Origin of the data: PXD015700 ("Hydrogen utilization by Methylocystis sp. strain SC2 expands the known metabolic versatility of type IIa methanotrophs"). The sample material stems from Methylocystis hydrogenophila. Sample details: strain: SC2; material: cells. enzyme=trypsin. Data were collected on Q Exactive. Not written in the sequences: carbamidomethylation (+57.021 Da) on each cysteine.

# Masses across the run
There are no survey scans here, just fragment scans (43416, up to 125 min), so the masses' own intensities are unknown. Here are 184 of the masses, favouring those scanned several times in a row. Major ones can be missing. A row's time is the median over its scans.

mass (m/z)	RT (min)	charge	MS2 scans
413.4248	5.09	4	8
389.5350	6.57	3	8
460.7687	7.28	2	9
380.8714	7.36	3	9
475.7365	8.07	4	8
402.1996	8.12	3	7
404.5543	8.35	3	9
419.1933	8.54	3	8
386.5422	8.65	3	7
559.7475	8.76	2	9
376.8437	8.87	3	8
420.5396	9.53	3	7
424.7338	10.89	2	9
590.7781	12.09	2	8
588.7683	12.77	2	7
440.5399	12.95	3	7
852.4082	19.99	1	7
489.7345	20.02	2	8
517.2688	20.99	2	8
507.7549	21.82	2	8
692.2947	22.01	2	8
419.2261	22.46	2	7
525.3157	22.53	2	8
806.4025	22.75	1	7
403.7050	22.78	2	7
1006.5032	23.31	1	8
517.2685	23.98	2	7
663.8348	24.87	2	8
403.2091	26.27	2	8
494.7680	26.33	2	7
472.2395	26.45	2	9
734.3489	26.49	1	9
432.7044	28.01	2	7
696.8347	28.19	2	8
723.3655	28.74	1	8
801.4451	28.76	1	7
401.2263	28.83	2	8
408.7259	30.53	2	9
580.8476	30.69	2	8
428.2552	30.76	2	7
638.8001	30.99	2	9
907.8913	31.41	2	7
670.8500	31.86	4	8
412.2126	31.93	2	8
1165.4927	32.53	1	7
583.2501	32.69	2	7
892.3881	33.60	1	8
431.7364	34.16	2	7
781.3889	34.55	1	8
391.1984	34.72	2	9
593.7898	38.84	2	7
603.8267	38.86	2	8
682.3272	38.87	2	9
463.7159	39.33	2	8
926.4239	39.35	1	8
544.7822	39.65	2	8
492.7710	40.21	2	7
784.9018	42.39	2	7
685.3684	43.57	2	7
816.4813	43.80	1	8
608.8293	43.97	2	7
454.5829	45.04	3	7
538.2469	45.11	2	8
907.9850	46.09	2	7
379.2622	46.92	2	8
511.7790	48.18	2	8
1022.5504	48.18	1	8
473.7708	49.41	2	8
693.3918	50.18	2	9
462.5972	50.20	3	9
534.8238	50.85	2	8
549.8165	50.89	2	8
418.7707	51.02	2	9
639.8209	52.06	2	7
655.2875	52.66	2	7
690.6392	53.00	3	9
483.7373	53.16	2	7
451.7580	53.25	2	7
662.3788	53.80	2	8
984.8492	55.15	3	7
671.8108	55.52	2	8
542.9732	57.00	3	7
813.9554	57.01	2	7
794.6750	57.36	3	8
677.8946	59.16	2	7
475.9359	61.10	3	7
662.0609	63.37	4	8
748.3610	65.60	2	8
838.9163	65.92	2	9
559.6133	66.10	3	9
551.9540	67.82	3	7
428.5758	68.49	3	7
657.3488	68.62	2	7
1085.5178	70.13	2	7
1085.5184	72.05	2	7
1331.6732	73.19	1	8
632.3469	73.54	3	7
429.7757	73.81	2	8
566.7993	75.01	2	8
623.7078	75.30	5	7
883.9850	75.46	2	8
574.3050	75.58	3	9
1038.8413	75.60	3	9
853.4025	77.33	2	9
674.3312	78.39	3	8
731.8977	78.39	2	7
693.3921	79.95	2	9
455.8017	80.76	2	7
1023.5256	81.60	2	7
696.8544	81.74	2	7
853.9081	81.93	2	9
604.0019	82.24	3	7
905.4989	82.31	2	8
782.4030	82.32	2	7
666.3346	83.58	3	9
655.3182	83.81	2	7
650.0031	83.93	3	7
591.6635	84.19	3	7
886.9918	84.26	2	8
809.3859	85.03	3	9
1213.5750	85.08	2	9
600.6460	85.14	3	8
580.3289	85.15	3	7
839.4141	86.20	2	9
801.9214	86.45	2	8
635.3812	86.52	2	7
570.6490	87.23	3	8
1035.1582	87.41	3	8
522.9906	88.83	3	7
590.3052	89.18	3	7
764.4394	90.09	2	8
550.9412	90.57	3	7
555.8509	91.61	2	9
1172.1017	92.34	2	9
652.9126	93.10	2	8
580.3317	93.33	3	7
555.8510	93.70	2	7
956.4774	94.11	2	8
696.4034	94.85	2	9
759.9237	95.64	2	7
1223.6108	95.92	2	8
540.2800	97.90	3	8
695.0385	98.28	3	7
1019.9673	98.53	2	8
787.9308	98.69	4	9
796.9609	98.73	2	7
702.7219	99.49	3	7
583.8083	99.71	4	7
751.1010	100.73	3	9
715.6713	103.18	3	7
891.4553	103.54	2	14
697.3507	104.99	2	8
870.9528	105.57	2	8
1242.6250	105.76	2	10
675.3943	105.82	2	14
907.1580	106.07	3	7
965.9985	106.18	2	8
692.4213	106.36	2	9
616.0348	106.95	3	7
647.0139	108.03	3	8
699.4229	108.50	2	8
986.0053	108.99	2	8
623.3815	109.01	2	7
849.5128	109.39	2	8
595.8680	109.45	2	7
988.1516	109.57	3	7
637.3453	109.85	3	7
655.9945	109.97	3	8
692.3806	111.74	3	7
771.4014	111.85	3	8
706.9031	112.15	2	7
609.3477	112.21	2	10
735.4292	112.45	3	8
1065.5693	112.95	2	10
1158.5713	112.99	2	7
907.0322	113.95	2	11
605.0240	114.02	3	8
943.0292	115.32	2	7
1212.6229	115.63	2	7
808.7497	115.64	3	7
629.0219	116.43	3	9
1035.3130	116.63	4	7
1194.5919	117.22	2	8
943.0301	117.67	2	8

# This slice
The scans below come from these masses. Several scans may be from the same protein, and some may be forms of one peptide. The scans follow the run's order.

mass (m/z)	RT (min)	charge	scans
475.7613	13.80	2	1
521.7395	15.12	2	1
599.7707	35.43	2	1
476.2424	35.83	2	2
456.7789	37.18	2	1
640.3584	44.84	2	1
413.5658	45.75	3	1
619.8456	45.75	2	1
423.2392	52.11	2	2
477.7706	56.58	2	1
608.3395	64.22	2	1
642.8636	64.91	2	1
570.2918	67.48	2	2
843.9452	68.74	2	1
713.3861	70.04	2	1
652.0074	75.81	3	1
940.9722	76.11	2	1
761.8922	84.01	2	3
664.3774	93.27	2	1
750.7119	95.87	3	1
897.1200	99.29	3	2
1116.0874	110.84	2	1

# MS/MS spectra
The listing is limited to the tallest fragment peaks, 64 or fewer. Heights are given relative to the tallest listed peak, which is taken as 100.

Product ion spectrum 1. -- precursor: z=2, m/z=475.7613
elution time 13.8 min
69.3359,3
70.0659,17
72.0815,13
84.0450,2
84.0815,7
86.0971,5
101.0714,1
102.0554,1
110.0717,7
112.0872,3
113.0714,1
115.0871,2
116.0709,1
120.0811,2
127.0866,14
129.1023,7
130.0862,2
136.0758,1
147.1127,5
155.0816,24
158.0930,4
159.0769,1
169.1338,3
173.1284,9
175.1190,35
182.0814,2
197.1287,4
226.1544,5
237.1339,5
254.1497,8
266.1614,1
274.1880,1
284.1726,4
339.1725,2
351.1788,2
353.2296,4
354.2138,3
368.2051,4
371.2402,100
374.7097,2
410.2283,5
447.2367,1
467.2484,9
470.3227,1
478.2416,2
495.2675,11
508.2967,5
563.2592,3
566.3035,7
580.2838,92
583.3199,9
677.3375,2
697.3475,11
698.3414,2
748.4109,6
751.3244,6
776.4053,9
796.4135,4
Proposed peptide: GGPRPDPVR [very high]
Protein: Pyridoxine 5'-phosphate synthase (pdxJ, A0ABX6EJL5, Methylocystis rosea)
Fragment annotation: 175.1190 y1+; 274.1880 y2+; 371.2402 y3+; 583.3199 y5+; 368.2051 b4+; 580.2838 b6+; 677.3375 b7+; 339.1725 b7++; 776.4053 b8+; 158.0930 y1-NH3+; 353.2296 y3-H2O+; 354.2138 y3-NH3+; 410.2283 y7-NH3++; 351.1788 b4-NH3+; 563.2592 b6-NH3+; 748.4109 a8+; 467.2484 parent-NH3++; 169.1338 internal-PV-CO; 197.1287 internal-PV; 70.0659 imm(P); 72.0815 imm(V); 112.0872 imm(R-NH3)
Likely interfering peptide: GPVMAPNHK, charge 2, m/z 475.75; its peaks: 147.1127 y1+; 155.0816 b2+; 254.1497 b3+; 284.1726 y2+; 495.2675 y4+; 566.3035 y5+; 697.3475 y6+; 796.4135 y7+

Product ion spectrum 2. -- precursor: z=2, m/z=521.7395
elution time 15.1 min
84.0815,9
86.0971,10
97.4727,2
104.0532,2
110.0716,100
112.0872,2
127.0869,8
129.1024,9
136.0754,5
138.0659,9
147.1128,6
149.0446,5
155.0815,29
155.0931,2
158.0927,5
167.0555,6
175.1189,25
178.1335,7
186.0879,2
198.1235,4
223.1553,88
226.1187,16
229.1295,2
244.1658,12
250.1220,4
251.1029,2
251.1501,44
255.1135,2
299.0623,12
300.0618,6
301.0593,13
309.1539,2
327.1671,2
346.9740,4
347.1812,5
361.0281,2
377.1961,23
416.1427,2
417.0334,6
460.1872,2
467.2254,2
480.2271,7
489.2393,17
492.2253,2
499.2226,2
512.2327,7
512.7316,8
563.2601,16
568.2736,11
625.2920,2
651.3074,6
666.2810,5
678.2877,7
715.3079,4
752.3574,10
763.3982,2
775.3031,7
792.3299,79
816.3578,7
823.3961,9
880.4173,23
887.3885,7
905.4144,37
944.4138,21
Proposed peptide: HINDADMAR [very high]
Protein: Pyridoxine 5'-phosphate synthase (pdxJ, A0ABX6EJL5, Methylocystis rosea)
Fragment annotation: 175.1189 y1+; 377.1961 y3+; 492.2253 y4+; 563.2601 y5+; 678.2877 y6+; 792.3299 y7+; 905.4144 y8+; 251.1501 b2+; 666.2810 b6+; 158.0927 y1-NH3+; 229.1295 y2-NH3+; 775.3031 y7-NH3+; 347.1812 b3-H2O+; 223.1553 a2+; 512.7316 parent-H2O++; 416.1427 internal-NDAD; 86.0971 imm(L/I); 104.0532 imm(M); 110.0716 imm(H); 112.0872 imm(R-NH3)

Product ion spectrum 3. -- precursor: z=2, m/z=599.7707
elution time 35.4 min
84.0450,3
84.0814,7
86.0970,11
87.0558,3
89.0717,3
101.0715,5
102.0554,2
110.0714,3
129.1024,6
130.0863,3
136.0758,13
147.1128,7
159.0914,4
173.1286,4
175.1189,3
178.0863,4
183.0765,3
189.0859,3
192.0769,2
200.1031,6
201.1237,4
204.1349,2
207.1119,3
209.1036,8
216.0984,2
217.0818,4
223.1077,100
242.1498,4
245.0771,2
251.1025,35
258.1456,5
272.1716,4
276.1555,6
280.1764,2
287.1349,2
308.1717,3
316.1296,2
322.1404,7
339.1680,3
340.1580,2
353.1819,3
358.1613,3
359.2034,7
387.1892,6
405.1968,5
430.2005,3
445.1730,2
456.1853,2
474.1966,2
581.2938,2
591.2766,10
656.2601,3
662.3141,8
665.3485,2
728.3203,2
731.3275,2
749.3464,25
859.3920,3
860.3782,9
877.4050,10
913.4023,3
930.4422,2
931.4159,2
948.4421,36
Proposed peptide: SYAQSAWEEK [very high]
Protein: Glycosyl-4,4'-diaponeurosporenoate acyltransferase (EHO51_10960, A0A3G8M7E4, Methylocystis rosea)
Fragment annotation: 147.1128 y1+; 276.1555 y2+; 405.1968 y3+; 591.2766 y4+; 662.3141 y5+; 749.3464 y6+; 877.4050 y7+; 948.4421 y8+; 251.1025 b2+; 322.1404 b3+; 129.1024 y1-H2O+; 130.0863 y1-NH3+; 258.1456 y2-H2O+; 387.1892 y3-H2O+; 859.3920 y7-H2O+; 860.3782 y7-NH3+; 430.2005 y7-H2O++; 931.4159 y8-NH3+; 223.1077 a2+; 200.1031 internal-AQ; 216.0984 internal-QS; 287.1349 internal-AQS; 316.1296 internal-WE; 445.1730 internal-WEE; 474.1966 internal-SAWE; 84.0450 imm(E-H2O); 84.0814 imm(K-NH3); 101.0715 imm(Q); 102.0554 imm(E); 136.0758 imm(Y); 159.0914 imm(W)

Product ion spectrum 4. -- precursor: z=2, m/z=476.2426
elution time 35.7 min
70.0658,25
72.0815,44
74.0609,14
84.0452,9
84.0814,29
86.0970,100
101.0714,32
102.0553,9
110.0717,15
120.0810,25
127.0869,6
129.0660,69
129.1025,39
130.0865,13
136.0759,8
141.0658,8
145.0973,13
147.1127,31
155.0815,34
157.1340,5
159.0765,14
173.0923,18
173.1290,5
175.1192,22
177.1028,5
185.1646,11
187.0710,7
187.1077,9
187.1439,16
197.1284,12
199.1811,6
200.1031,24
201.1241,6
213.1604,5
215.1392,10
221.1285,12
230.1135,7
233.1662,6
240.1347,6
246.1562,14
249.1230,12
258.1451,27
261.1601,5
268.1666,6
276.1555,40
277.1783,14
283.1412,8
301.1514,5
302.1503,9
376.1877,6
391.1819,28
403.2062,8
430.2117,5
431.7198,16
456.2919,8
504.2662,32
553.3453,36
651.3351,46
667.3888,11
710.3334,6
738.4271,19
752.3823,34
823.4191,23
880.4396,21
Proposed peptide: no confident match

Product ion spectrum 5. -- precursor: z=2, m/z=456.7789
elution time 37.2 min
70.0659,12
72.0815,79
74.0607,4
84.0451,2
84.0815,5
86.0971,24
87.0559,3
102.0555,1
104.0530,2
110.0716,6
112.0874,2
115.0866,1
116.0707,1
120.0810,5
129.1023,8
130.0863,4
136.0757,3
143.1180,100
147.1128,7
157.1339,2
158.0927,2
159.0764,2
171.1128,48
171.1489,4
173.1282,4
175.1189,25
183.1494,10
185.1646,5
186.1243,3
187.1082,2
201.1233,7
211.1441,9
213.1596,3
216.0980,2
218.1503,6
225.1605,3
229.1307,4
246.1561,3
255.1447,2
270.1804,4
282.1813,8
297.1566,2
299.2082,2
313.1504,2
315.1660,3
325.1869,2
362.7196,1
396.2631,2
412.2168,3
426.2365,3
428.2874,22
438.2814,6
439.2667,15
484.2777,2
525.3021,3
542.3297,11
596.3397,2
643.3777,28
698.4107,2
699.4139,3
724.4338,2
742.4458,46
Proposed peptide: AVVTNPIAK [very high]
Protein: a variant or close relative of 4-hydroxythreonine-4-phosphate dehydrogenase (pdxA, A0ABX6EIH2, Methylocystis rosea)
Fragment annotation: 147.1128 y1+; 218.1503 y2+; 428.2874 y4+; 542.3297 y5+; 643.3777 y6+; 742.4458 y7+; 171.1128 b2+; 270.1804 b3+; 129.1023 y1-H2O+; 130.0863 y1-NH3+; 201.1233 y2-NH3+; 525.3021 y5-NH3+; 724.4338 y7-H2O+; 362.7196 y7-H2O++; 143.1180 a2+; 183.1494 internal-PI-CO; 211.1441 internal-PI; 216.0980 internal-TN; 282.1813 internal-PIA; 297.1566 internal-VTN-H2O; 313.1504 internal-TNP; 315.1660 internal-VTN; 325.1869 internal-NPI; 412.2168 internal-VTNP; 426.2365 internal-TNPI; 70.0659 imm(P); 72.0815 imm(V); 74.0607 imm(T); 84.0815 imm(K-NH3); 86.0971 imm(L/I); 87.0559 imm(N)

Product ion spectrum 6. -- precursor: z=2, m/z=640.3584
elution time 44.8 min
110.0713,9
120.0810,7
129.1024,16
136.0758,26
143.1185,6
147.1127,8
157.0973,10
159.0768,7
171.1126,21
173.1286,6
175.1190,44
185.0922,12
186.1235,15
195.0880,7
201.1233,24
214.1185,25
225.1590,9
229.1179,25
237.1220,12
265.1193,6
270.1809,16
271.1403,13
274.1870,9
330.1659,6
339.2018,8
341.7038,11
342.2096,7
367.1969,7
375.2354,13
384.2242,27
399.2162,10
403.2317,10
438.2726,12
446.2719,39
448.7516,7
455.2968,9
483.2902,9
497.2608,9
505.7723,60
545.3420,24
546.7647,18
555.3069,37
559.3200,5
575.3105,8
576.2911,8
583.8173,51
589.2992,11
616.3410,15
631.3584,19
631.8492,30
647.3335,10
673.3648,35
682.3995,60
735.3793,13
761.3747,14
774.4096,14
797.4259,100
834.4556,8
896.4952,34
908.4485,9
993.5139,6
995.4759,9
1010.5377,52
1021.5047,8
Proposed peptide: LGVNVDHVATVR [very high]
Protein: Pyridoxine 5'-phosphate synthase (pdxJ, A0ABX6EJL5, Methylocystis rosea)
Fragment annotation: 175.1190 y1+; 274.1870 y2+; 375.2354 y3+; 446.2719 y4+; 545.3420 y5+; 682.3995 y6+; 341.7038 y6++; 797.4259 y7+; 399.2162 y7++; 896.4952 y8+; 448.7516 y8++; 1010.5377 y9+; 505.7723 y9++; 555.3069 y10++; 583.8173 y11++; 171.1126 b2+; 270.1809 b3+; 384.2242 b4+; 483.2902 b5+; 735.3793 b7+; 993.5139 y9-NH3+; 497.2608 y9-NH3++; 367.1969 b4-NH3+; 143.1185 a2+; 455.2968 a5+; 631.3584 parent-H2O++; 631.8492 parent-NH3++; 129.1024 internal-GV-CO; 157.0973 internal-GV; 173.1286 internal-TV-CO; 186.1235 internal-VN-CO; 201.1233 internal-TV; 214.1185 internal-VN; 271.1403 internal-GVN; 110.0713 imm(H)
Likely interfering peptide: ADPSFNAAMQAR, charge 2, m/z 639.80; its peaks: 576.2911 y5+; 647.3335 y6+; 761.3747 y7+; 995.4759 y9+

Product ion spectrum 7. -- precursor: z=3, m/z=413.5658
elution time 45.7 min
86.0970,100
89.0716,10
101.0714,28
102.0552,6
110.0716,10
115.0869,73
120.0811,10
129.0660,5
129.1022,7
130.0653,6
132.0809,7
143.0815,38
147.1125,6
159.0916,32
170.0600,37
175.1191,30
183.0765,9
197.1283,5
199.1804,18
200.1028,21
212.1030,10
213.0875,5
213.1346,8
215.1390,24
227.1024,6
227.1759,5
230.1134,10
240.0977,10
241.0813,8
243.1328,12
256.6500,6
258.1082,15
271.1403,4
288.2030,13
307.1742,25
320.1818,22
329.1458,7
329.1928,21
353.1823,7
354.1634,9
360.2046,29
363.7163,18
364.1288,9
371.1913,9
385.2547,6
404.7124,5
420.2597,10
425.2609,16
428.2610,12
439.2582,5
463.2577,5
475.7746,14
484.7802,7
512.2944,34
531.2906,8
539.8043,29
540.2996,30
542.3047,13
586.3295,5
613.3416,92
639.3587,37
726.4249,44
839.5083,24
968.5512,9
Proposed peptide: AAQELITSHLR [very high]
Protein: RNA polymerase sigma factor RpoH (rpoH, A0A3G8M1Y4, Methylocystis rosea)
Fragment annotation: 175.1191 y1+; 288.2030 y2+; 425.2609 y3+; 213.1346 y3++; 512.2944 y4+; 256.6500 y4++; 613.3416 y5+; 307.1742 y5++; 726.4249 y6+; 363.7163 y6++; 839.5083 y7+; 420.2597 y7++; 968.5512 y8+; 484.7802 y8++; 143.0815 b2+; 271.1403 b3+; 475.7746 y8-H2O++; 539.8043 y9-H2O++; 540.2996 y9-NH3++; 115.0869 a2+; 197.1283 internal-IT-H2O; 199.1804 internal-LI-CO; 200.1028 internal-AQ; 215.1390 internal-IT; 227.1759 internal-LI; 230.1134 internal-QE-CO; 240.0977 internal-QE-H2O; 243.1328 internal-EL; 258.1082 internal-QE; 329.1458 internal-AQE; 353.1823 internal-QEL-H2O; 371.1913 internal-QEL; 86.0970 imm(L/I); 101.0714 imm(Q); 102.0552 imm(E); 110.0716 imm(H)

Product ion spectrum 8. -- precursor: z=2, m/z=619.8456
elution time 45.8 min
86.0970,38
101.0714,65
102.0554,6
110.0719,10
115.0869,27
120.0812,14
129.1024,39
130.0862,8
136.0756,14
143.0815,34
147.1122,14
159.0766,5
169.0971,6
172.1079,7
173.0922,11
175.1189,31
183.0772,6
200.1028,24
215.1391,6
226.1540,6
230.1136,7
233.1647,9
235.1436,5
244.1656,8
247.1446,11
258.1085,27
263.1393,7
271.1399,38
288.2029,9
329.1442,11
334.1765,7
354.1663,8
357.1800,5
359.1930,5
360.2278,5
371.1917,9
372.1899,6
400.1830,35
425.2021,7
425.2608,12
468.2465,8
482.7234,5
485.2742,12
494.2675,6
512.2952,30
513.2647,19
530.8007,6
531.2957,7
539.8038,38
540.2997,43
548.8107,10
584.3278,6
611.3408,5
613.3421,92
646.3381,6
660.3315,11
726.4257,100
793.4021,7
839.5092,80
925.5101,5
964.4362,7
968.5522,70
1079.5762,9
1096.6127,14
The same neutral mass as scan 7, in a different charge state and at about the same time. Shared peaks include scan 7's y1+, y2+, y3+, y4+, y5+, y6+, y7+ and y8+.
Proposed peptide: AAQELITSHLR [very high]
Protein: RNA polymerase sigma factor RpoH (rpoH, A0A3G8M1Y4, Methylocystis rosea)
Fragment annotation: 175.1189 y1+; 288.2029 y2+; 425.2608 y3+; 512.2952 y4+; 613.3421 y5+; 726.4257 y6+; 839.5092 y7+; 968.5522 y8+; 1096.6127 y9+; 548.8107 y9++; 584.3278 y10++; 143.0815 b2+; 271.1399 b3+; 400.1830 b4+; 513.2647 b5+; 1079.5762 y9-NH3+; 539.8038 y9-H2O++; 540.2997 y9-NH3++; 115.0869 a2+; 372.1899 a4+; 485.2742 a5+; 172.1079 internal-AQ-CO; 200.1028 internal-AQ; 215.1391 internal-IT; 230.1136 internal-QE-CO; 258.1085 internal-QE; 329.1442 internal-AQE; 371.1917 internal-QEL; 86.0970 imm(L/I); 101.0714 imm(Q); 102.0554 imm(E); 110.0719 imm(H)

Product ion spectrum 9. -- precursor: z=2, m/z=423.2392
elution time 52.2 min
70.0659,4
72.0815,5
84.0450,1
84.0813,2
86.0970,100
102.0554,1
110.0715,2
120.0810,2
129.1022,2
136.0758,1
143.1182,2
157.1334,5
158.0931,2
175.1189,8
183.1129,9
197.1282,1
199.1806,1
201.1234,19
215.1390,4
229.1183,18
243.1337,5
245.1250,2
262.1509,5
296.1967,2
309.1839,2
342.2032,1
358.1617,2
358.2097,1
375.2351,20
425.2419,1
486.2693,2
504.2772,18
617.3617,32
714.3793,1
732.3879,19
Proposed peptide: LDLEISR [very high]
Protein: SRPBCC family protein (F7D13_12385, A0ABX6EJ32, Methylocystis rosea)
Fragment annotation: 175.1189 y1+; 262.1509 y2+; 375.2351 y3+; 504.2772 y4+; 617.3617 y5+; 309.1839 y5++; 732.3879 y6+; 229.1183 b2+; 342.2032 b3+; 158.0931 y1-NH3+; 245.1250 y2-NH3+; 358.2097 y3-NH3+; 486.2693 y4-H2O+; 714.3793 y6-H2O+; 201.1234 a2+; 215.1390 internal-LE-CO; 243.1337 internal-LE; 358.1617 internal-DLE; 84.0450 imm(E-H2O); 86.0970 imm(L/I); 102.0554 imm(E)

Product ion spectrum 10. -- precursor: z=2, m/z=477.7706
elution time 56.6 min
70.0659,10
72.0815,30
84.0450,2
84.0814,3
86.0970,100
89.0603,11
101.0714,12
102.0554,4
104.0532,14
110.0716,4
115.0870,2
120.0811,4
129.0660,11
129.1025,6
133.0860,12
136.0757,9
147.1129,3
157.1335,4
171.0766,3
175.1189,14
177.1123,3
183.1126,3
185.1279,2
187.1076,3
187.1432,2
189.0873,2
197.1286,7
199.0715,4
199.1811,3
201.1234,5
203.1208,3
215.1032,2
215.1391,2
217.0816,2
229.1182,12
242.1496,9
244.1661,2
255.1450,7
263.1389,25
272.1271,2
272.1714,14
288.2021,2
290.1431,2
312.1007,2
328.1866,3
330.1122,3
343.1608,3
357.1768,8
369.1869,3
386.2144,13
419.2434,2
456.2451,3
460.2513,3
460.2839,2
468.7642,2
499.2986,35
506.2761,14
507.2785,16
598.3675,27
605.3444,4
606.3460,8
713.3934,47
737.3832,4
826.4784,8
Proposed peptide: GALDVLNPR [very high]
Protein: RNA polymerase sigma factor RpoH (rpoH, A0A3G8M1Y4, Methylocystis rosea)
Fragment annotation: 175.1189 y1+; 272.1714 y2+; 386.2144 y3+; 499.2986 y4+; 598.3675 y5+; 713.3934 y6+; 826.4784 y7+; 129.0660 b2+; 242.1496 b3+; 357.1768 b4+; 456.2451 b5+; 255.1450 y2-NH3+; 369.1869 y3-NH3+; 101.0714 a2+; 468.7642 parent-H2O++; 157.1335 internal-AL-CO; 185.1279 internal-AL; 187.1076 internal-DV-CO; 201.1234 internal-LD-CO; 215.1032 internal-DV; 229.1182 internal-LD; 328.1866 internal-LDV; 70.0659 imm(P); 72.0815 imm(V); 86.0970 imm(L/I)

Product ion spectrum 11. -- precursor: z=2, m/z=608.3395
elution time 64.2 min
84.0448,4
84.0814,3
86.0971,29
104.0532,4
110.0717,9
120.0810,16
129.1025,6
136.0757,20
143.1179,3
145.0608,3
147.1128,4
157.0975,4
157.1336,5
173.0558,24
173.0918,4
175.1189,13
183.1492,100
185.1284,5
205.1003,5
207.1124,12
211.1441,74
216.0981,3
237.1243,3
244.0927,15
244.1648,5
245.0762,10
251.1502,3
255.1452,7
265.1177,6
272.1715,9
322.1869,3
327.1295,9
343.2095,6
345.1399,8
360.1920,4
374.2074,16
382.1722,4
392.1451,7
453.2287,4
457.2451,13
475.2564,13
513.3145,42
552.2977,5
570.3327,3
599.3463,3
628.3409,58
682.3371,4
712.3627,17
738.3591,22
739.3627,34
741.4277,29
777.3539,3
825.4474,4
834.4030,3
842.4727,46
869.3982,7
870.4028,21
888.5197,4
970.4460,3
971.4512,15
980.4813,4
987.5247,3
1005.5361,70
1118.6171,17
Proposed peptide: PLYTIDGIAPR [very high]
Protein: Gamma carbonic anhydrase family protein (F7D13_13890, A0ABX6EK10, Methylocystis rosea)
Fragment annotation: 175.1189 y1+; 272.1715 y2+; 343.2095 y3+; 513.3145 y5+; 628.3409 y6+; 741.4277 y7+; 842.4727 y8+; 1005.5361 y9+; 1118.6171 y10+; 211.1441 b2+; 374.2074 b3+; 475.2564 b4+; 255.1452 y2-NH3+; 825.4474 y8-NH3+; 987.5247 y9-H2O+; 457.2451 b4-H2O+; 570.3327 b5-H2O+; 183.1492 a2+; 157.1336 internal-IA-CO; 185.1284 internal-IA; 237.1243 internal-YT-CO; 265.1177 internal-YT; 86.0971 imm(L/I); 136.0757 imm(Y)
Likely interfering peptide: DGATMGEVMFR, charge 2, m/z 607.27; its peaks: 173.0558 b2+; 244.0927 b3+; 322.1869 y2+; 345.1399 b4+; 453.2287 y3+; 552.2977 y4+; 738.3591 y6+; 869.3982 y7+; 970.4460 y8+

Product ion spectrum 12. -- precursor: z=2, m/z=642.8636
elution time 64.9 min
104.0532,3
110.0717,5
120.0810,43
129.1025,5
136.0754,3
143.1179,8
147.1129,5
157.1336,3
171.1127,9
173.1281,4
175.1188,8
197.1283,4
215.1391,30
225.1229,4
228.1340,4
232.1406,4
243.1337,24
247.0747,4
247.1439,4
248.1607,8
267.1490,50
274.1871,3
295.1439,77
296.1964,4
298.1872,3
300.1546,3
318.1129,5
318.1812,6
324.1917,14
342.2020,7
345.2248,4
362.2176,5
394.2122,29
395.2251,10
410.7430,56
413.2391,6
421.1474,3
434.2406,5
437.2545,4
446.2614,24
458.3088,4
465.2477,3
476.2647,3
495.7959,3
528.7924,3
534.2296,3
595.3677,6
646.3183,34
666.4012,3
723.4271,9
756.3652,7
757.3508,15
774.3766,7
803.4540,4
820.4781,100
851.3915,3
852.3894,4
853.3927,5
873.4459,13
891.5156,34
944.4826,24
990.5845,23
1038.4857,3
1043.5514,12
Proposed peptide: FFVAPGAHIIGR [very high]
Protein: Gamma carbonic anhydrase family protein (F7D13_13890, A0ABX6EK10, Methylocystis rosea)
Fragment annotation: 175.1188 y1+; 232.1406 y2+; 345.2248 y3+; 458.3088 y4+; 595.3677 y5+; 666.4012 y6+; 723.4271 y7+; 362.2176 y7++; 820.4781 y8+; 410.7430 y8++; 891.5156 y9+; 446.2614 y9++; 990.5845 y10+; 495.7959 y10++; 295.1439 b2+; 394.2122 b3+; 465.2477 b4+; 803.4540 y8-NH3+; 267.1490 a2+; 437.2545 a4+; 143.1179 internal-VA-CO; 171.1127 internal-VA; 247.1439 internal-FV; 318.1812 internal-FVA; 476.2647 internal-PGAHI; 110.0717 imm(H); 120.0810 imm(F)

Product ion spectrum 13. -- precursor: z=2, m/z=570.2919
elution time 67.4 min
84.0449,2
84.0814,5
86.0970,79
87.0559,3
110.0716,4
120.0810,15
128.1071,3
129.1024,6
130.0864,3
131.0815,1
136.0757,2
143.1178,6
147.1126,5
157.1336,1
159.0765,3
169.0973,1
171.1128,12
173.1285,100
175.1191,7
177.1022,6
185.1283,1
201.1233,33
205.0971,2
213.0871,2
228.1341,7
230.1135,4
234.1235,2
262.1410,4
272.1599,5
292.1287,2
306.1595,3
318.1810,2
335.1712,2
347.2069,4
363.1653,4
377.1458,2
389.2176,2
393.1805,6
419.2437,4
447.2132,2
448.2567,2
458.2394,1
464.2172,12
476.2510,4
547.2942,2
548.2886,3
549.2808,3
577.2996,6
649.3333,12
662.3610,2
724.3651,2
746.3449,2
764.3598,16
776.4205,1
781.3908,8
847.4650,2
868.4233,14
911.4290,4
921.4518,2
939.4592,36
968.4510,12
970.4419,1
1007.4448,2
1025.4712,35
Proposed peptide: no confident match

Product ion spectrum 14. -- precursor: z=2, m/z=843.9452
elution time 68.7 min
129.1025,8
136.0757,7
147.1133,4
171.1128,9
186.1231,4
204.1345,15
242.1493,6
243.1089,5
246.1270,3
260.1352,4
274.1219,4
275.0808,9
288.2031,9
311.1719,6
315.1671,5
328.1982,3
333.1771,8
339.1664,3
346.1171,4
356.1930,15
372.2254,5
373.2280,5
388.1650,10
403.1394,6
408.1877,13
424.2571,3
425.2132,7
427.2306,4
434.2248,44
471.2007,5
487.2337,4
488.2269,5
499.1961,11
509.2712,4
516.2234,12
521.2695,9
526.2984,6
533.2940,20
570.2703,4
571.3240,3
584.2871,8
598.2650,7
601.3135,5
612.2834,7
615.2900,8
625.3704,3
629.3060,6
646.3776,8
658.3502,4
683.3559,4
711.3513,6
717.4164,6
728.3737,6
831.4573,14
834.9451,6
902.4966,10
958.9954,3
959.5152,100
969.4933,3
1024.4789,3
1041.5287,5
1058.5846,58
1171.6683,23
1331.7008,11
Proposed peptide: IGANCLVGANALVTEGK [very high]
Protein: Gamma carbonic anhydrase family protein (F7D13_13890, A0ABX6EK10, Methylocystis rosea)
Fragment annotation: 147.1133 y1+; 204.1345 y2+; 333.1771 y3+; 434.2248 y4+; 533.2940 y5+; 646.3776 y6+; 717.4164 y7+; 831.4573 y8+; 902.4966 y9+; 959.5152 y10+; 1058.5846 y11+; 1171.6683 y12+; 1331.7008 y13+; 171.1128 b2+; 242.1493 b3+; 356.1930 b4+; 516.2234 b5+; 629.3060 b6+; 728.3737 b7+; 129.1025 y1-H2O+; 186.1231 y2-H2O+; 315.1671 y3-H2O+; 339.1664 b4-NH3+; 499.1961 b5-NH3+; 612.2834 b6-NH3+; 711.3513 b7-NH3+; 328.1982 a4+; 488.2269 a5+; 601.3135 a6+; 834.9451 parent-H2O++; 243.1089 internal-GAN; 246.1270 internal-CL-CO; 274.1219 internal-CL; 275.0808 internal-NC; 346.1171 internal-ANC; 388.1650 internal-NCL; 403.1394 internal-GANC; 487.2337 internal-NCLV

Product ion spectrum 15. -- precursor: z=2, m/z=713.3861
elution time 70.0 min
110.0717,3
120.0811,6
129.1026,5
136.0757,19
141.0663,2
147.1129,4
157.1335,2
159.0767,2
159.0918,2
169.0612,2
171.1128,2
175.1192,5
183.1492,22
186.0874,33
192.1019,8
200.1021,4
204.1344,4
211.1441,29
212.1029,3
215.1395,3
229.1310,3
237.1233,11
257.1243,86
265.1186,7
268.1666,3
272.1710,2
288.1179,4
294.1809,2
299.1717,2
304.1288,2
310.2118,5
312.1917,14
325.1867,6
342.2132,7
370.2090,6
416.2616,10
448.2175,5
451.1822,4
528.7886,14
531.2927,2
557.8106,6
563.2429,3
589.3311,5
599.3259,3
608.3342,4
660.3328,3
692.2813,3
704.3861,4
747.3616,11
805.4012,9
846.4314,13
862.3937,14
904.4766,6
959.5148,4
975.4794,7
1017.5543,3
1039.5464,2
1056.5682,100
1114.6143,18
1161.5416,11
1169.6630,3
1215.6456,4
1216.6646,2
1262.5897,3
Proposed peptide: ANALPIVSEDGLAR [very high]
Protein: RNA polymerase sigma factor RpoH (rpoH, A0A3G8M1Y4, Methylocystis rosea)
Fragment annotation: 175.1192 y1+; 416.2616 y4+; 531.2927 y5+; 660.3328 y6+; 747.3616 y7+; 846.4314 y8+; 959.5148 y9+; 1056.5682 y10+; 528.7886 y10++; 1169.6630 y11+; 186.0874 b2+; 257.1243 b3+; 370.2090 b4+; 342.2132 y3-NH3+; 1039.5464 y10-NH3+; 169.0612 b2-NH3+; 229.1310 a3+; 704.3861 parent-H2O++; 171.1128 internal-GL; 183.1492 internal-LP-CO; 211.1441 internal-LP; 299.1717 internal-NAL; 310.2118 internal-PIV
Likely interfering peptide: YTGEIGVEDWEK, charge 2, m/z 713.33; its peaks: 147.1129 y1+; 265.1186 b2+; 451.1822 b4+; 862.3937 y7+; 975.4794 y8+; 1161.5416 y10+; 1262.5897 y11+

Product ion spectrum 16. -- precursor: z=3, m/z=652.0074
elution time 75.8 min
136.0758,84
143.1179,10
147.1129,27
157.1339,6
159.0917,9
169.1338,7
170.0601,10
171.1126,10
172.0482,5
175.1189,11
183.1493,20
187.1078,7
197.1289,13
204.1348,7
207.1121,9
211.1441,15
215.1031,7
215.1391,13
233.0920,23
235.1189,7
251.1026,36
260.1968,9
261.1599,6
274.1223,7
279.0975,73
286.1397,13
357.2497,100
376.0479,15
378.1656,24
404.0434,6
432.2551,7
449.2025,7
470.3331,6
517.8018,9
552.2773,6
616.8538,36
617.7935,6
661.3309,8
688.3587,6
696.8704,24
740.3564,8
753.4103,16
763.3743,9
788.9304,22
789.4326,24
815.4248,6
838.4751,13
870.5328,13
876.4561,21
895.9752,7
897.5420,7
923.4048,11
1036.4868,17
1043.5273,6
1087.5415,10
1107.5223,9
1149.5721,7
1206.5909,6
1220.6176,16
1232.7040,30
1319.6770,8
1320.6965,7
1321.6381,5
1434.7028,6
Proposed peptide: YDVALCPTHDQALIPIK [very high]
Protein: 4-hydroxythreonine-4-phosphate dehydrogenase (pdxA, A0ABX6EIH2, Methylocystis rosea)
Fragment annotation: 147.1129 y1+; 260.1968 y2+; 357.2497 y3+; 470.3331 y4+; 897.5420 y8+; 517.8018 y9++; 1232.7040 y11+; 616.8538 y11++; 696.8704 y12++; 753.4103 y13++; 788.9304 y14++; 895.9752 y16++; 279.0975 b2+; 378.1656 b3+; 449.2025 b4+; 688.3587 y12-NH3++; 251.1026 a2+; 143.1179 internal-VA-CO; 171.1126 internal-VA; 183.1493 internal-IP-CO; 187.1078 internal-DV-CO; 211.1441 internal-IP; 215.1031 internal-DV; 274.1223 internal-LC; 286.1397 internal-DVA; 136.0758 imm(Y); 789.4326 y14++ iso1

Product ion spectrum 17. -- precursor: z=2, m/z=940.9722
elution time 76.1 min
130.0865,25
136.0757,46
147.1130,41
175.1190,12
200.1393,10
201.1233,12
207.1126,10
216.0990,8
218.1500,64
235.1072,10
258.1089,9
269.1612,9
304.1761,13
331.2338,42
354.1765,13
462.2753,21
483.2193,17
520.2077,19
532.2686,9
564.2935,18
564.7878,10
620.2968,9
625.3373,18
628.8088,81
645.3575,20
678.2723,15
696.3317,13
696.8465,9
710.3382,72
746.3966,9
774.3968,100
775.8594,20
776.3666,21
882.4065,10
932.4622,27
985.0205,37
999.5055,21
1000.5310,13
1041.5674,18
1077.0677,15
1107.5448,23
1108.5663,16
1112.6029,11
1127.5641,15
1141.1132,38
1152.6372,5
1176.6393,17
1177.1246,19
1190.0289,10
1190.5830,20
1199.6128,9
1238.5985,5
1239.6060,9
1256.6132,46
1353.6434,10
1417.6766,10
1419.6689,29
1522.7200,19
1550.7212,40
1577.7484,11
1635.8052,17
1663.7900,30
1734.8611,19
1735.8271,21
Proposed peptide: RFPMLEPQQEYMLAK [very high]
Protein: RNA polymerase sigma factor RpoH (rpoH, A0A3G8M1Y4, Methylocystis rosea)
Fragment annotation: 147.1130 y1+; 218.1500 y2+; 331.2338 y3+; 462.2753 y4+; 625.3373 y5+; 1107.5448 y9+; 304.1761 b2+; 532.2686 b4+; 645.3575 b5+; 774.3968 b6+; 999.5055 b8+; 1127.5641 b9+; 564.2935 b9++; 1256.6132 b10+; 628.8088 b10++; 1419.6689 b11+; 710.3382 b11++; 1550.7212 b12+; 775.8594 b12++; 1663.7900 b13+; 130.0865 y1-NH3+; 200.1393 y2-H2O+; 201.1233 y2-NH3+; 1238.5985 b10-H2O+; 620.2968 b10-NH3++; 746.3966 a6+; 1522.7200 a12+; 1635.8052 a13+; 932.4622 parent-NH3++; 258.1089 internal-QE; 354.1765 internal-PQQ; 483.2193 internal-EPQQ; 136.0757 imm(Y); 776.3666 b12++ iso1

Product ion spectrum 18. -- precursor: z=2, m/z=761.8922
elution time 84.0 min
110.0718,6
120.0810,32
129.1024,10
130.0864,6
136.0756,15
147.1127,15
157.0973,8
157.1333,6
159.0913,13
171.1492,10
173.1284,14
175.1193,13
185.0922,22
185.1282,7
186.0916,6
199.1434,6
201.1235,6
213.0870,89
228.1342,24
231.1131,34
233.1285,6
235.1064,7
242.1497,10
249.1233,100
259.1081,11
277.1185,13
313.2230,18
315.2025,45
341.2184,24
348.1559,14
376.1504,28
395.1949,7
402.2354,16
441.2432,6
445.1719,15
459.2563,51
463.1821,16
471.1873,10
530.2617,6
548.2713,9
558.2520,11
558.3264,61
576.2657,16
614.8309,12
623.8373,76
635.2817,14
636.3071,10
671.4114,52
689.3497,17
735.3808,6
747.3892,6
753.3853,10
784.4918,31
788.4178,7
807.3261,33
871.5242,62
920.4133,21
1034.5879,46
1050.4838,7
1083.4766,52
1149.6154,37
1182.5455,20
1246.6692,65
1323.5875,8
Proposed peptide: EFPDYSLIVGSPAK [very high]
Protein: Gamma carbonic anhydrase family protein (F7D13_13890, A0ABX6EK10, Methylocystis rosea)
Fragment annotation: 147.1127 y1+; 315.2025 y3+; 402.2354 y4+; 459.2563 y5+; 558.3264 y6+; 671.4114 y7+; 784.4918 y8+; 871.5242 y9+; 1034.5879 y10+; 1149.6154 y11+; 1246.6692 y12+; 623.8373 y12++; 277.1185 b2+; 129.1024 y1-H2O+; 130.0864 y1-NH3+; 201.1235 y2-NH3+; 441.2432 y5-H2O+; 614.8309 y12-H2O++; 259.1081 b2-H2O+; 471.1873 b4-H2O+; 249.1233 a2+; 753.3853 parent-NH3++; 157.0973 internal-VG; 185.0922 internal-SP; 213.0870 internal-PD; 376.1504 internal-PDY; 463.1821 internal-PDYS; 576.2657 internal-PDYSL; 689.3497 internal-PDYSLI; 120.0810 imm(F); 136.0756 imm(Y)

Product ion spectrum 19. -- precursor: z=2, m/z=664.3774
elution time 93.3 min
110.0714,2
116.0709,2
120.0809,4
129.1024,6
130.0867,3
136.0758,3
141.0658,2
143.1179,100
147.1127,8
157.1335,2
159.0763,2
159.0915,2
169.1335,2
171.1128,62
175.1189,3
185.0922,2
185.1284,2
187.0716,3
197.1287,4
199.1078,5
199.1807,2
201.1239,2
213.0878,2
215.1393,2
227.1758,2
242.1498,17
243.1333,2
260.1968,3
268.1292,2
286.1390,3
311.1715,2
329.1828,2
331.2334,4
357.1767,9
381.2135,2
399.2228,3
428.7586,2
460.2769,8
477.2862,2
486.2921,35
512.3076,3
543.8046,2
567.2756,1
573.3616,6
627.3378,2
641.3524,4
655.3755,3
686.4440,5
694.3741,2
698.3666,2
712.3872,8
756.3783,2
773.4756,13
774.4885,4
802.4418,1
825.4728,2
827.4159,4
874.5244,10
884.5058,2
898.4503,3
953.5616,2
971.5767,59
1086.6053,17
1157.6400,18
Proposed peptide: GIADPTSLIEAIK [very high]
Protein: 4-hydroxythreonine-4-phosphate dehydrogenase (pdxA, A0ABX6EIH2, Methylocystis rosea)
Fragment annotation: 147.1127 y1+; 260.1968 y2+; 331.2334 y3+; 460.2769 y4+; 573.3616 y5+; 686.4440 y6+; 773.4756 y7+; 874.5244 y8+; 971.5767 y9+; 486.2921 y9++; 1086.6053 y10+; 543.8046 y10++; 1157.6400 y11+; 171.1128 b2+; 242.1498 b3+; 357.1767 b4+; 129.1024 y1-H2O+; 130.0867 y1-NH3+; 428.7586 y8-H2O++; 953.5616 y9-H2O+; 477.2862 y9-H2O++; 143.1179 a2+; 329.1828 a4+; 655.3755 parent-H2O++; 157.1335 internal-IA-CO; 159.0763 internal-AD-CO; 185.0922 internal-DP-CO; 185.1284 internal-IA; 187.0716 internal-AD; 199.1078 internal-PT; 199.1807 internal-LI-CO; 201.1239 internal-SL; 213.0878 internal-DP; 215.1393 internal-IE-CO; 227.1758 internal-LI; 243.1333 internal-IE; 268.1292 internal-PTS-H2O; 286.1390 internal-PTS; 399.2228 internal-PTSL; 512.3076 internal-PTSLI; 641.3524 internal-PTSLIE

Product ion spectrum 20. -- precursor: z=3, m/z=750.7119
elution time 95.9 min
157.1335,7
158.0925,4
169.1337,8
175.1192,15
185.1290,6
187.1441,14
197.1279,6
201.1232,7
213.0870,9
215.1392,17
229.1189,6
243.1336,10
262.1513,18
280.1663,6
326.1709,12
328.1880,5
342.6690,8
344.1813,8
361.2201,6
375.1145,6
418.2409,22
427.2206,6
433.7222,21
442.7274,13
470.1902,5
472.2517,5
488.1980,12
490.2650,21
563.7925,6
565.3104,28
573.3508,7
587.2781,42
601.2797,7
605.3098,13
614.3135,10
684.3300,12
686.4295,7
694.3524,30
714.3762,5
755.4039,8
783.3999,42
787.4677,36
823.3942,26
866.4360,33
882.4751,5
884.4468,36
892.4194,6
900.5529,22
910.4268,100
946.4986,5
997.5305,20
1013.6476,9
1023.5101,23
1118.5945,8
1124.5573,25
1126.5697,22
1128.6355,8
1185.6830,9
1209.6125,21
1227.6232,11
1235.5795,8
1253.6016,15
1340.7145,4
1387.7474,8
Proposed peptide: RLSDDPVTLETLSEEFGVSR [very high]
Protein: RNA polymerase sigma factor RpoH (rpoH, A0A3G8M1Y4, Methylocystis rosea)
Fragment annotation: 175.1192 y1+; 262.1513 y2+; 361.2201 y3+; 418.2409 y4+; 565.3104 y5+; 694.3524 y6+; 823.3942 y7+; 910.4268 y8+; 1023.5101 y9+; 1124.5573 y10+; 1253.6016 y11+; 472.2517 b4+; 587.2781 b5+; 684.3300 b6+; 342.6690 b6++; 783.3999 b7+; 884.4468 b8+; 442.7274 b8++; 997.5305 b9+; 1126.5697 b10+; 563.7925 b10++; 1227.6232 b11+; 614.3135 b11++; 1340.7145 b12+; 714.3762 b13++; 158.0925 y1-NH3+; 892.4194 y8-H2O+; 1235.5795 y11-H2O+; 866.4360 b8-H2O+; 433.7222 b8-H2O++; 490.2650 b9-H2O++; 1209.6125 b11-H2O+; 605.3098 b11-H2O++; 755.4039 a7+; 169.1337 internal-PV-CO; 187.1441 internal-TL-CO; 197.1279 internal-PV; 201.1232 internal-LS; 213.0870 internal-DP; 215.1392 internal-TL; 243.1336 internal-LE; 326.1709 internal-TLE-H2O; 344.1813 internal-TLE

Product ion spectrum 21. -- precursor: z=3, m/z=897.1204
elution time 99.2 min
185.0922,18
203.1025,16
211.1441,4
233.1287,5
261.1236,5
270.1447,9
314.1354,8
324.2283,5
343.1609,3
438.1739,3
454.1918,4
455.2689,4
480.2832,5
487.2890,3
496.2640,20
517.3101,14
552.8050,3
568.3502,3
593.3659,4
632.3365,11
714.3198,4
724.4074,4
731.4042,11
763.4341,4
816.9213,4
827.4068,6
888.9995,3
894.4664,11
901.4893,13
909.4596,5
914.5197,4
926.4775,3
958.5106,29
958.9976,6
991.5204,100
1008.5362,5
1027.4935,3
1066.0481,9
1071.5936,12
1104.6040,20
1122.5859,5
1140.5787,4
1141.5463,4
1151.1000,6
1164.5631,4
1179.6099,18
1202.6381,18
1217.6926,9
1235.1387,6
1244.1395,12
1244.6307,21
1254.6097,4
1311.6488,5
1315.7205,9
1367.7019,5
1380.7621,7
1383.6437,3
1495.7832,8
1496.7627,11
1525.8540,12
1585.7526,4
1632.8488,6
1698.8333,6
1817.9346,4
Proposed peptide: TTEGGLDVVGQHDYLLPYVDQLTR [very high]
Protein: Pyridoxine 5'-phosphate synthase (pdxJ, A0ABX6EJL5, Methylocystis rosea)
Fragment annotation: 517.3101 y4+; 632.3365 y5+; 731.4042 y6+; 894.4664 y7+; 991.5204 y8+; 496.2640 y8++; 1104.6040 y9+; 552.8050 y9++; 1217.6926 y10+; 1380.7621 y11+; 1495.7832 y12+; 1632.8488 y13+; 816.9213 y13++; 1817.9346 y15+; 909.4596 y15++; 958.9976 y16++; 1008.5362 y17++; 1066.0481 y18++; 1122.5859 y19++; 1151.1000 y20++; 1179.6099 y21++; 1244.1395 y22++; 203.1025 b2+; 1585.7526 b15+; 1698.8333 b16+; 185.0922 b2-H2O+; 314.1354 b3-H2O+; 211.1441 internal-LP; 233.1287 internal-PY-CO; 261.1236 internal-PY; 324.2283 internal-LLP; 343.1609 internal-VDQ; 438.1739 internal-GQHD; 487.2890 internal-YLLP; 1244.6307 y22++ iso1

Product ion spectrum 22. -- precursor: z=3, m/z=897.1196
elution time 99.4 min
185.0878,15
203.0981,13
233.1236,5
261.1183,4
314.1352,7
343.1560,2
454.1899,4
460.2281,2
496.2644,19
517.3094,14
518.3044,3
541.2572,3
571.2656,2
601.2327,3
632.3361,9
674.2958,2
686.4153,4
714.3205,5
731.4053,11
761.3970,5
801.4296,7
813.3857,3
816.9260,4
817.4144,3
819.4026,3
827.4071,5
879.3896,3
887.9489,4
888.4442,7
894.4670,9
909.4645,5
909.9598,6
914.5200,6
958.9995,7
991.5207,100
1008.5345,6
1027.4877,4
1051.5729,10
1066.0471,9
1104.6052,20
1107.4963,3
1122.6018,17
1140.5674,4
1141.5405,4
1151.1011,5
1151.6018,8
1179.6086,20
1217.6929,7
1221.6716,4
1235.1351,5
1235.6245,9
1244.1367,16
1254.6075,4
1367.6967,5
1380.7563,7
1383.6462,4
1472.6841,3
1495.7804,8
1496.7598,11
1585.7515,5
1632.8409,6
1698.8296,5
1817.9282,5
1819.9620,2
Same precursor as scan 21 and at about the same time. Shared peaks include scan 21's y15+, y15++, y16++, y17++, y18++, y20++, y21++ and y22++.
Proposed peptide: TTEGGLDVVGQHDYLLPYVDQLTR [very high]
Protein: Pyridoxine 5'-phosphate synthase (pdxJ, A0ABX6EJL5, Methylocystis rosea)
Fragment annotation: 517.3094 y4+; 632.3361 y5+; 731.4053 y6+; 894.4670 y7+; 991.5207 y8+; 496.2644 y8++; 1104.6052 y9+; 1217.6929 y10+; 1380.7563 y11+; 1495.7804 y12+; 1632.8409 y13+; 816.9260 y13++; 1817.9282 y15+; 909.4645 y15++; 958.9995 y16++; 1008.5345 y17++; 1066.0471 y18++; 1151.1011 y20++; 1179.6086 y21++; 1244.1367 y22++; 674.2958 b7+; 1585.7515 b15+; 1698.8296 b16+; 1235.1351 y22-H2O++; 1235.6245 y22-NH3++; 314.1352 b3-H2O+; 541.2572 b6-H2O+; 909.9598 y15++ iso1; 1151.6018 y20++ iso1

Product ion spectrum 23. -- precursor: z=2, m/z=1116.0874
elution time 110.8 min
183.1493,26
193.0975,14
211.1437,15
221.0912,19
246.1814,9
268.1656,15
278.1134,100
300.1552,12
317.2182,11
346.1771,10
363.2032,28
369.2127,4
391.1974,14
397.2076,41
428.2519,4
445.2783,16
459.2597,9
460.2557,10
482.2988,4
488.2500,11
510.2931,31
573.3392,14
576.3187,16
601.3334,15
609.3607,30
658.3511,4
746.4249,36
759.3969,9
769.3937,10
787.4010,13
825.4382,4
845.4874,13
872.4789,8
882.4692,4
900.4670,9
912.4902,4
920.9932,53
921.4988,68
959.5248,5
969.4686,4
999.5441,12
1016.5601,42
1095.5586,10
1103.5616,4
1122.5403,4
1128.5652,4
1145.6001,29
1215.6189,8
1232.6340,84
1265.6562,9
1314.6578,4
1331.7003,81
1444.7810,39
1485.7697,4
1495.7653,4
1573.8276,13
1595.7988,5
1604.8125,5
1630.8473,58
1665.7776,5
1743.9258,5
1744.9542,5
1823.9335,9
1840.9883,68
Proposed peptide: GYGLPIGEIVSEGNVGLMQAVK [very high]
Protein: RNA polymerase sigma factor RpoH (rpoH, A0A3G8M1Y4, Methylocystis rosea)
Fragment annotation: 246.1814 y2+; 317.2182 y3+; 445.2783 y4+; 576.3187 y5+; 746.4249 y7+; 845.4874 y8+; 959.5248 y9+; 1016.5601 y10+; 1145.6001 y11+; 1232.6340 y12+; 1331.7003 y13+; 1444.7810 y14+; 1573.8276 y15+; 1630.8473 y16+; 1743.9258 y17+; 872.4789 y17++; 1840.9883 y18+; 920.9932 y18++; 221.0912 b2+; 278.1134 b3+; 391.1974 b4+; 488.2500 b5+; 601.3334 b6+; 658.3511 b7+; 787.4010 b8+; 900.4670 b9+; 999.5441 b10+; 1215.6189 b12+; 1485.7697 b15+; 428.2519 y4-NH3+; 1128.5652 y11-NH3+; 1314.6578 y13-NH3+; 1823.9335 y18-NH3+; 912.4902 y18-NH3++; 769.3937 b8-H2O+; 882.4692 b9-H2O+; 193.0975 a2+; 363.2032 a4+; 460.2557 a5+; 573.3392 a6+; 183.1493 internal-LP-CO; 211.1437 internal-LP; 268.1656 internal-GLP; 300.1552 internal-IGE; 397.2076 internal-PIGE; 510.2931 internal-PIGEI; 609.3607 internal-PIGEIV; 921.4988 y18++ iso1

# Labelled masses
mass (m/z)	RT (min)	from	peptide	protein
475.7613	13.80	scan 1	GGPRPDPVR	pdxJ
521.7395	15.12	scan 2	HINDADMAR	pdxJ
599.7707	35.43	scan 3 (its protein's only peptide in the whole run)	SYAQSAWEEK	Glycosyl-4,4'-diaponeurosporenoate acyltransferase (A0A3G8M7E4) (rests on one peptide)
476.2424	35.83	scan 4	no label	-
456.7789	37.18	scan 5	AVVTNPIAK	a variant or close relative of pdxA
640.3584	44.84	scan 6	LGVNVDHVATVR	pdxJ
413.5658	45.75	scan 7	AAQELITSHLR	rpoH
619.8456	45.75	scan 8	AAQELITSHLR	rpoH
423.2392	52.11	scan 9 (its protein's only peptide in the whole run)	LDLEISR	SRPBCC family protein (A0ABX6EJ32) (rests on one peptide)
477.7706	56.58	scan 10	GALDVLNPR	rpoH
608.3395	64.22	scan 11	PLYTIDGIAPR	Gamma carbonic anhydrase family protein (A0ABX6EK10)
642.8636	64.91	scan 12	FFVAPGAHIIGR	Gamma carbonic anhydrase family protein (A0ABX6EK10)
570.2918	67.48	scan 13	no label	-
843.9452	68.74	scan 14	IGANCLVGANALVTEGK	Gamma carbonic anhydrase family protein (A0ABX6EK10)
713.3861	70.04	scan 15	ANALPIVSEDGLAR	rpoH
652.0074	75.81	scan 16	YDVALCPTHDQALIPIK	pdxA
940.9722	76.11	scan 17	RFPMLEPQQEYMLAK	rpoH
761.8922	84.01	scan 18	EFPDYSLIVGSPAK	Gamma carbonic anhydrase family protein (A0ABX6EK10)
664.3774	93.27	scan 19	GIADPTSLIEAIK	pdxA
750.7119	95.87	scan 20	RLSDDPVTLETLSEEFGVSR	rpoH
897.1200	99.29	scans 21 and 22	TTEGGLDVVGQHDYLLPYVDQLTR	pdxJ
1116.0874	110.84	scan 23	GYGLPIGEIVSEGNVGLMQAVK	rpoH

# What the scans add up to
- Scans 1, 2, 6, 21 and 22: 4 peptides of Pyridoxine 5'-phosphate synthase (pdxJ, A0ABX6EJL5, Methylocystis rosea). These scans cover residues 8-19, 23-31, 54-62 and 104-127 of its 251 residues.
- Scans 5, 16 and 19: 3 peptides of 4-hydroxythreonine-4-phosphate dehydrogenase (pdxA, A0ABX6EIH2, Methylocystis rosea) or of its close relatives.
- Scans 7, 8, 10, 15, 17, 20 and 23: 6 peptides of RNA polymerase sigma factor RpoH (rpoH, A0A3G8M1Y4, Methylocystis rosea). These scans cover residues 2-15, 22-36, 46-56, 67-88, 225-233 and 242-261 of its 295 residues.
- Scans 11, 12, 14 and 18: 4 peptides of Gamma carbonic anhydrase family protein (F7D13_13890, A0ABX6EK10, Methylocystis rosea). These scans cover residues 2-12, 19-30 and 111-141 of its 176 residues.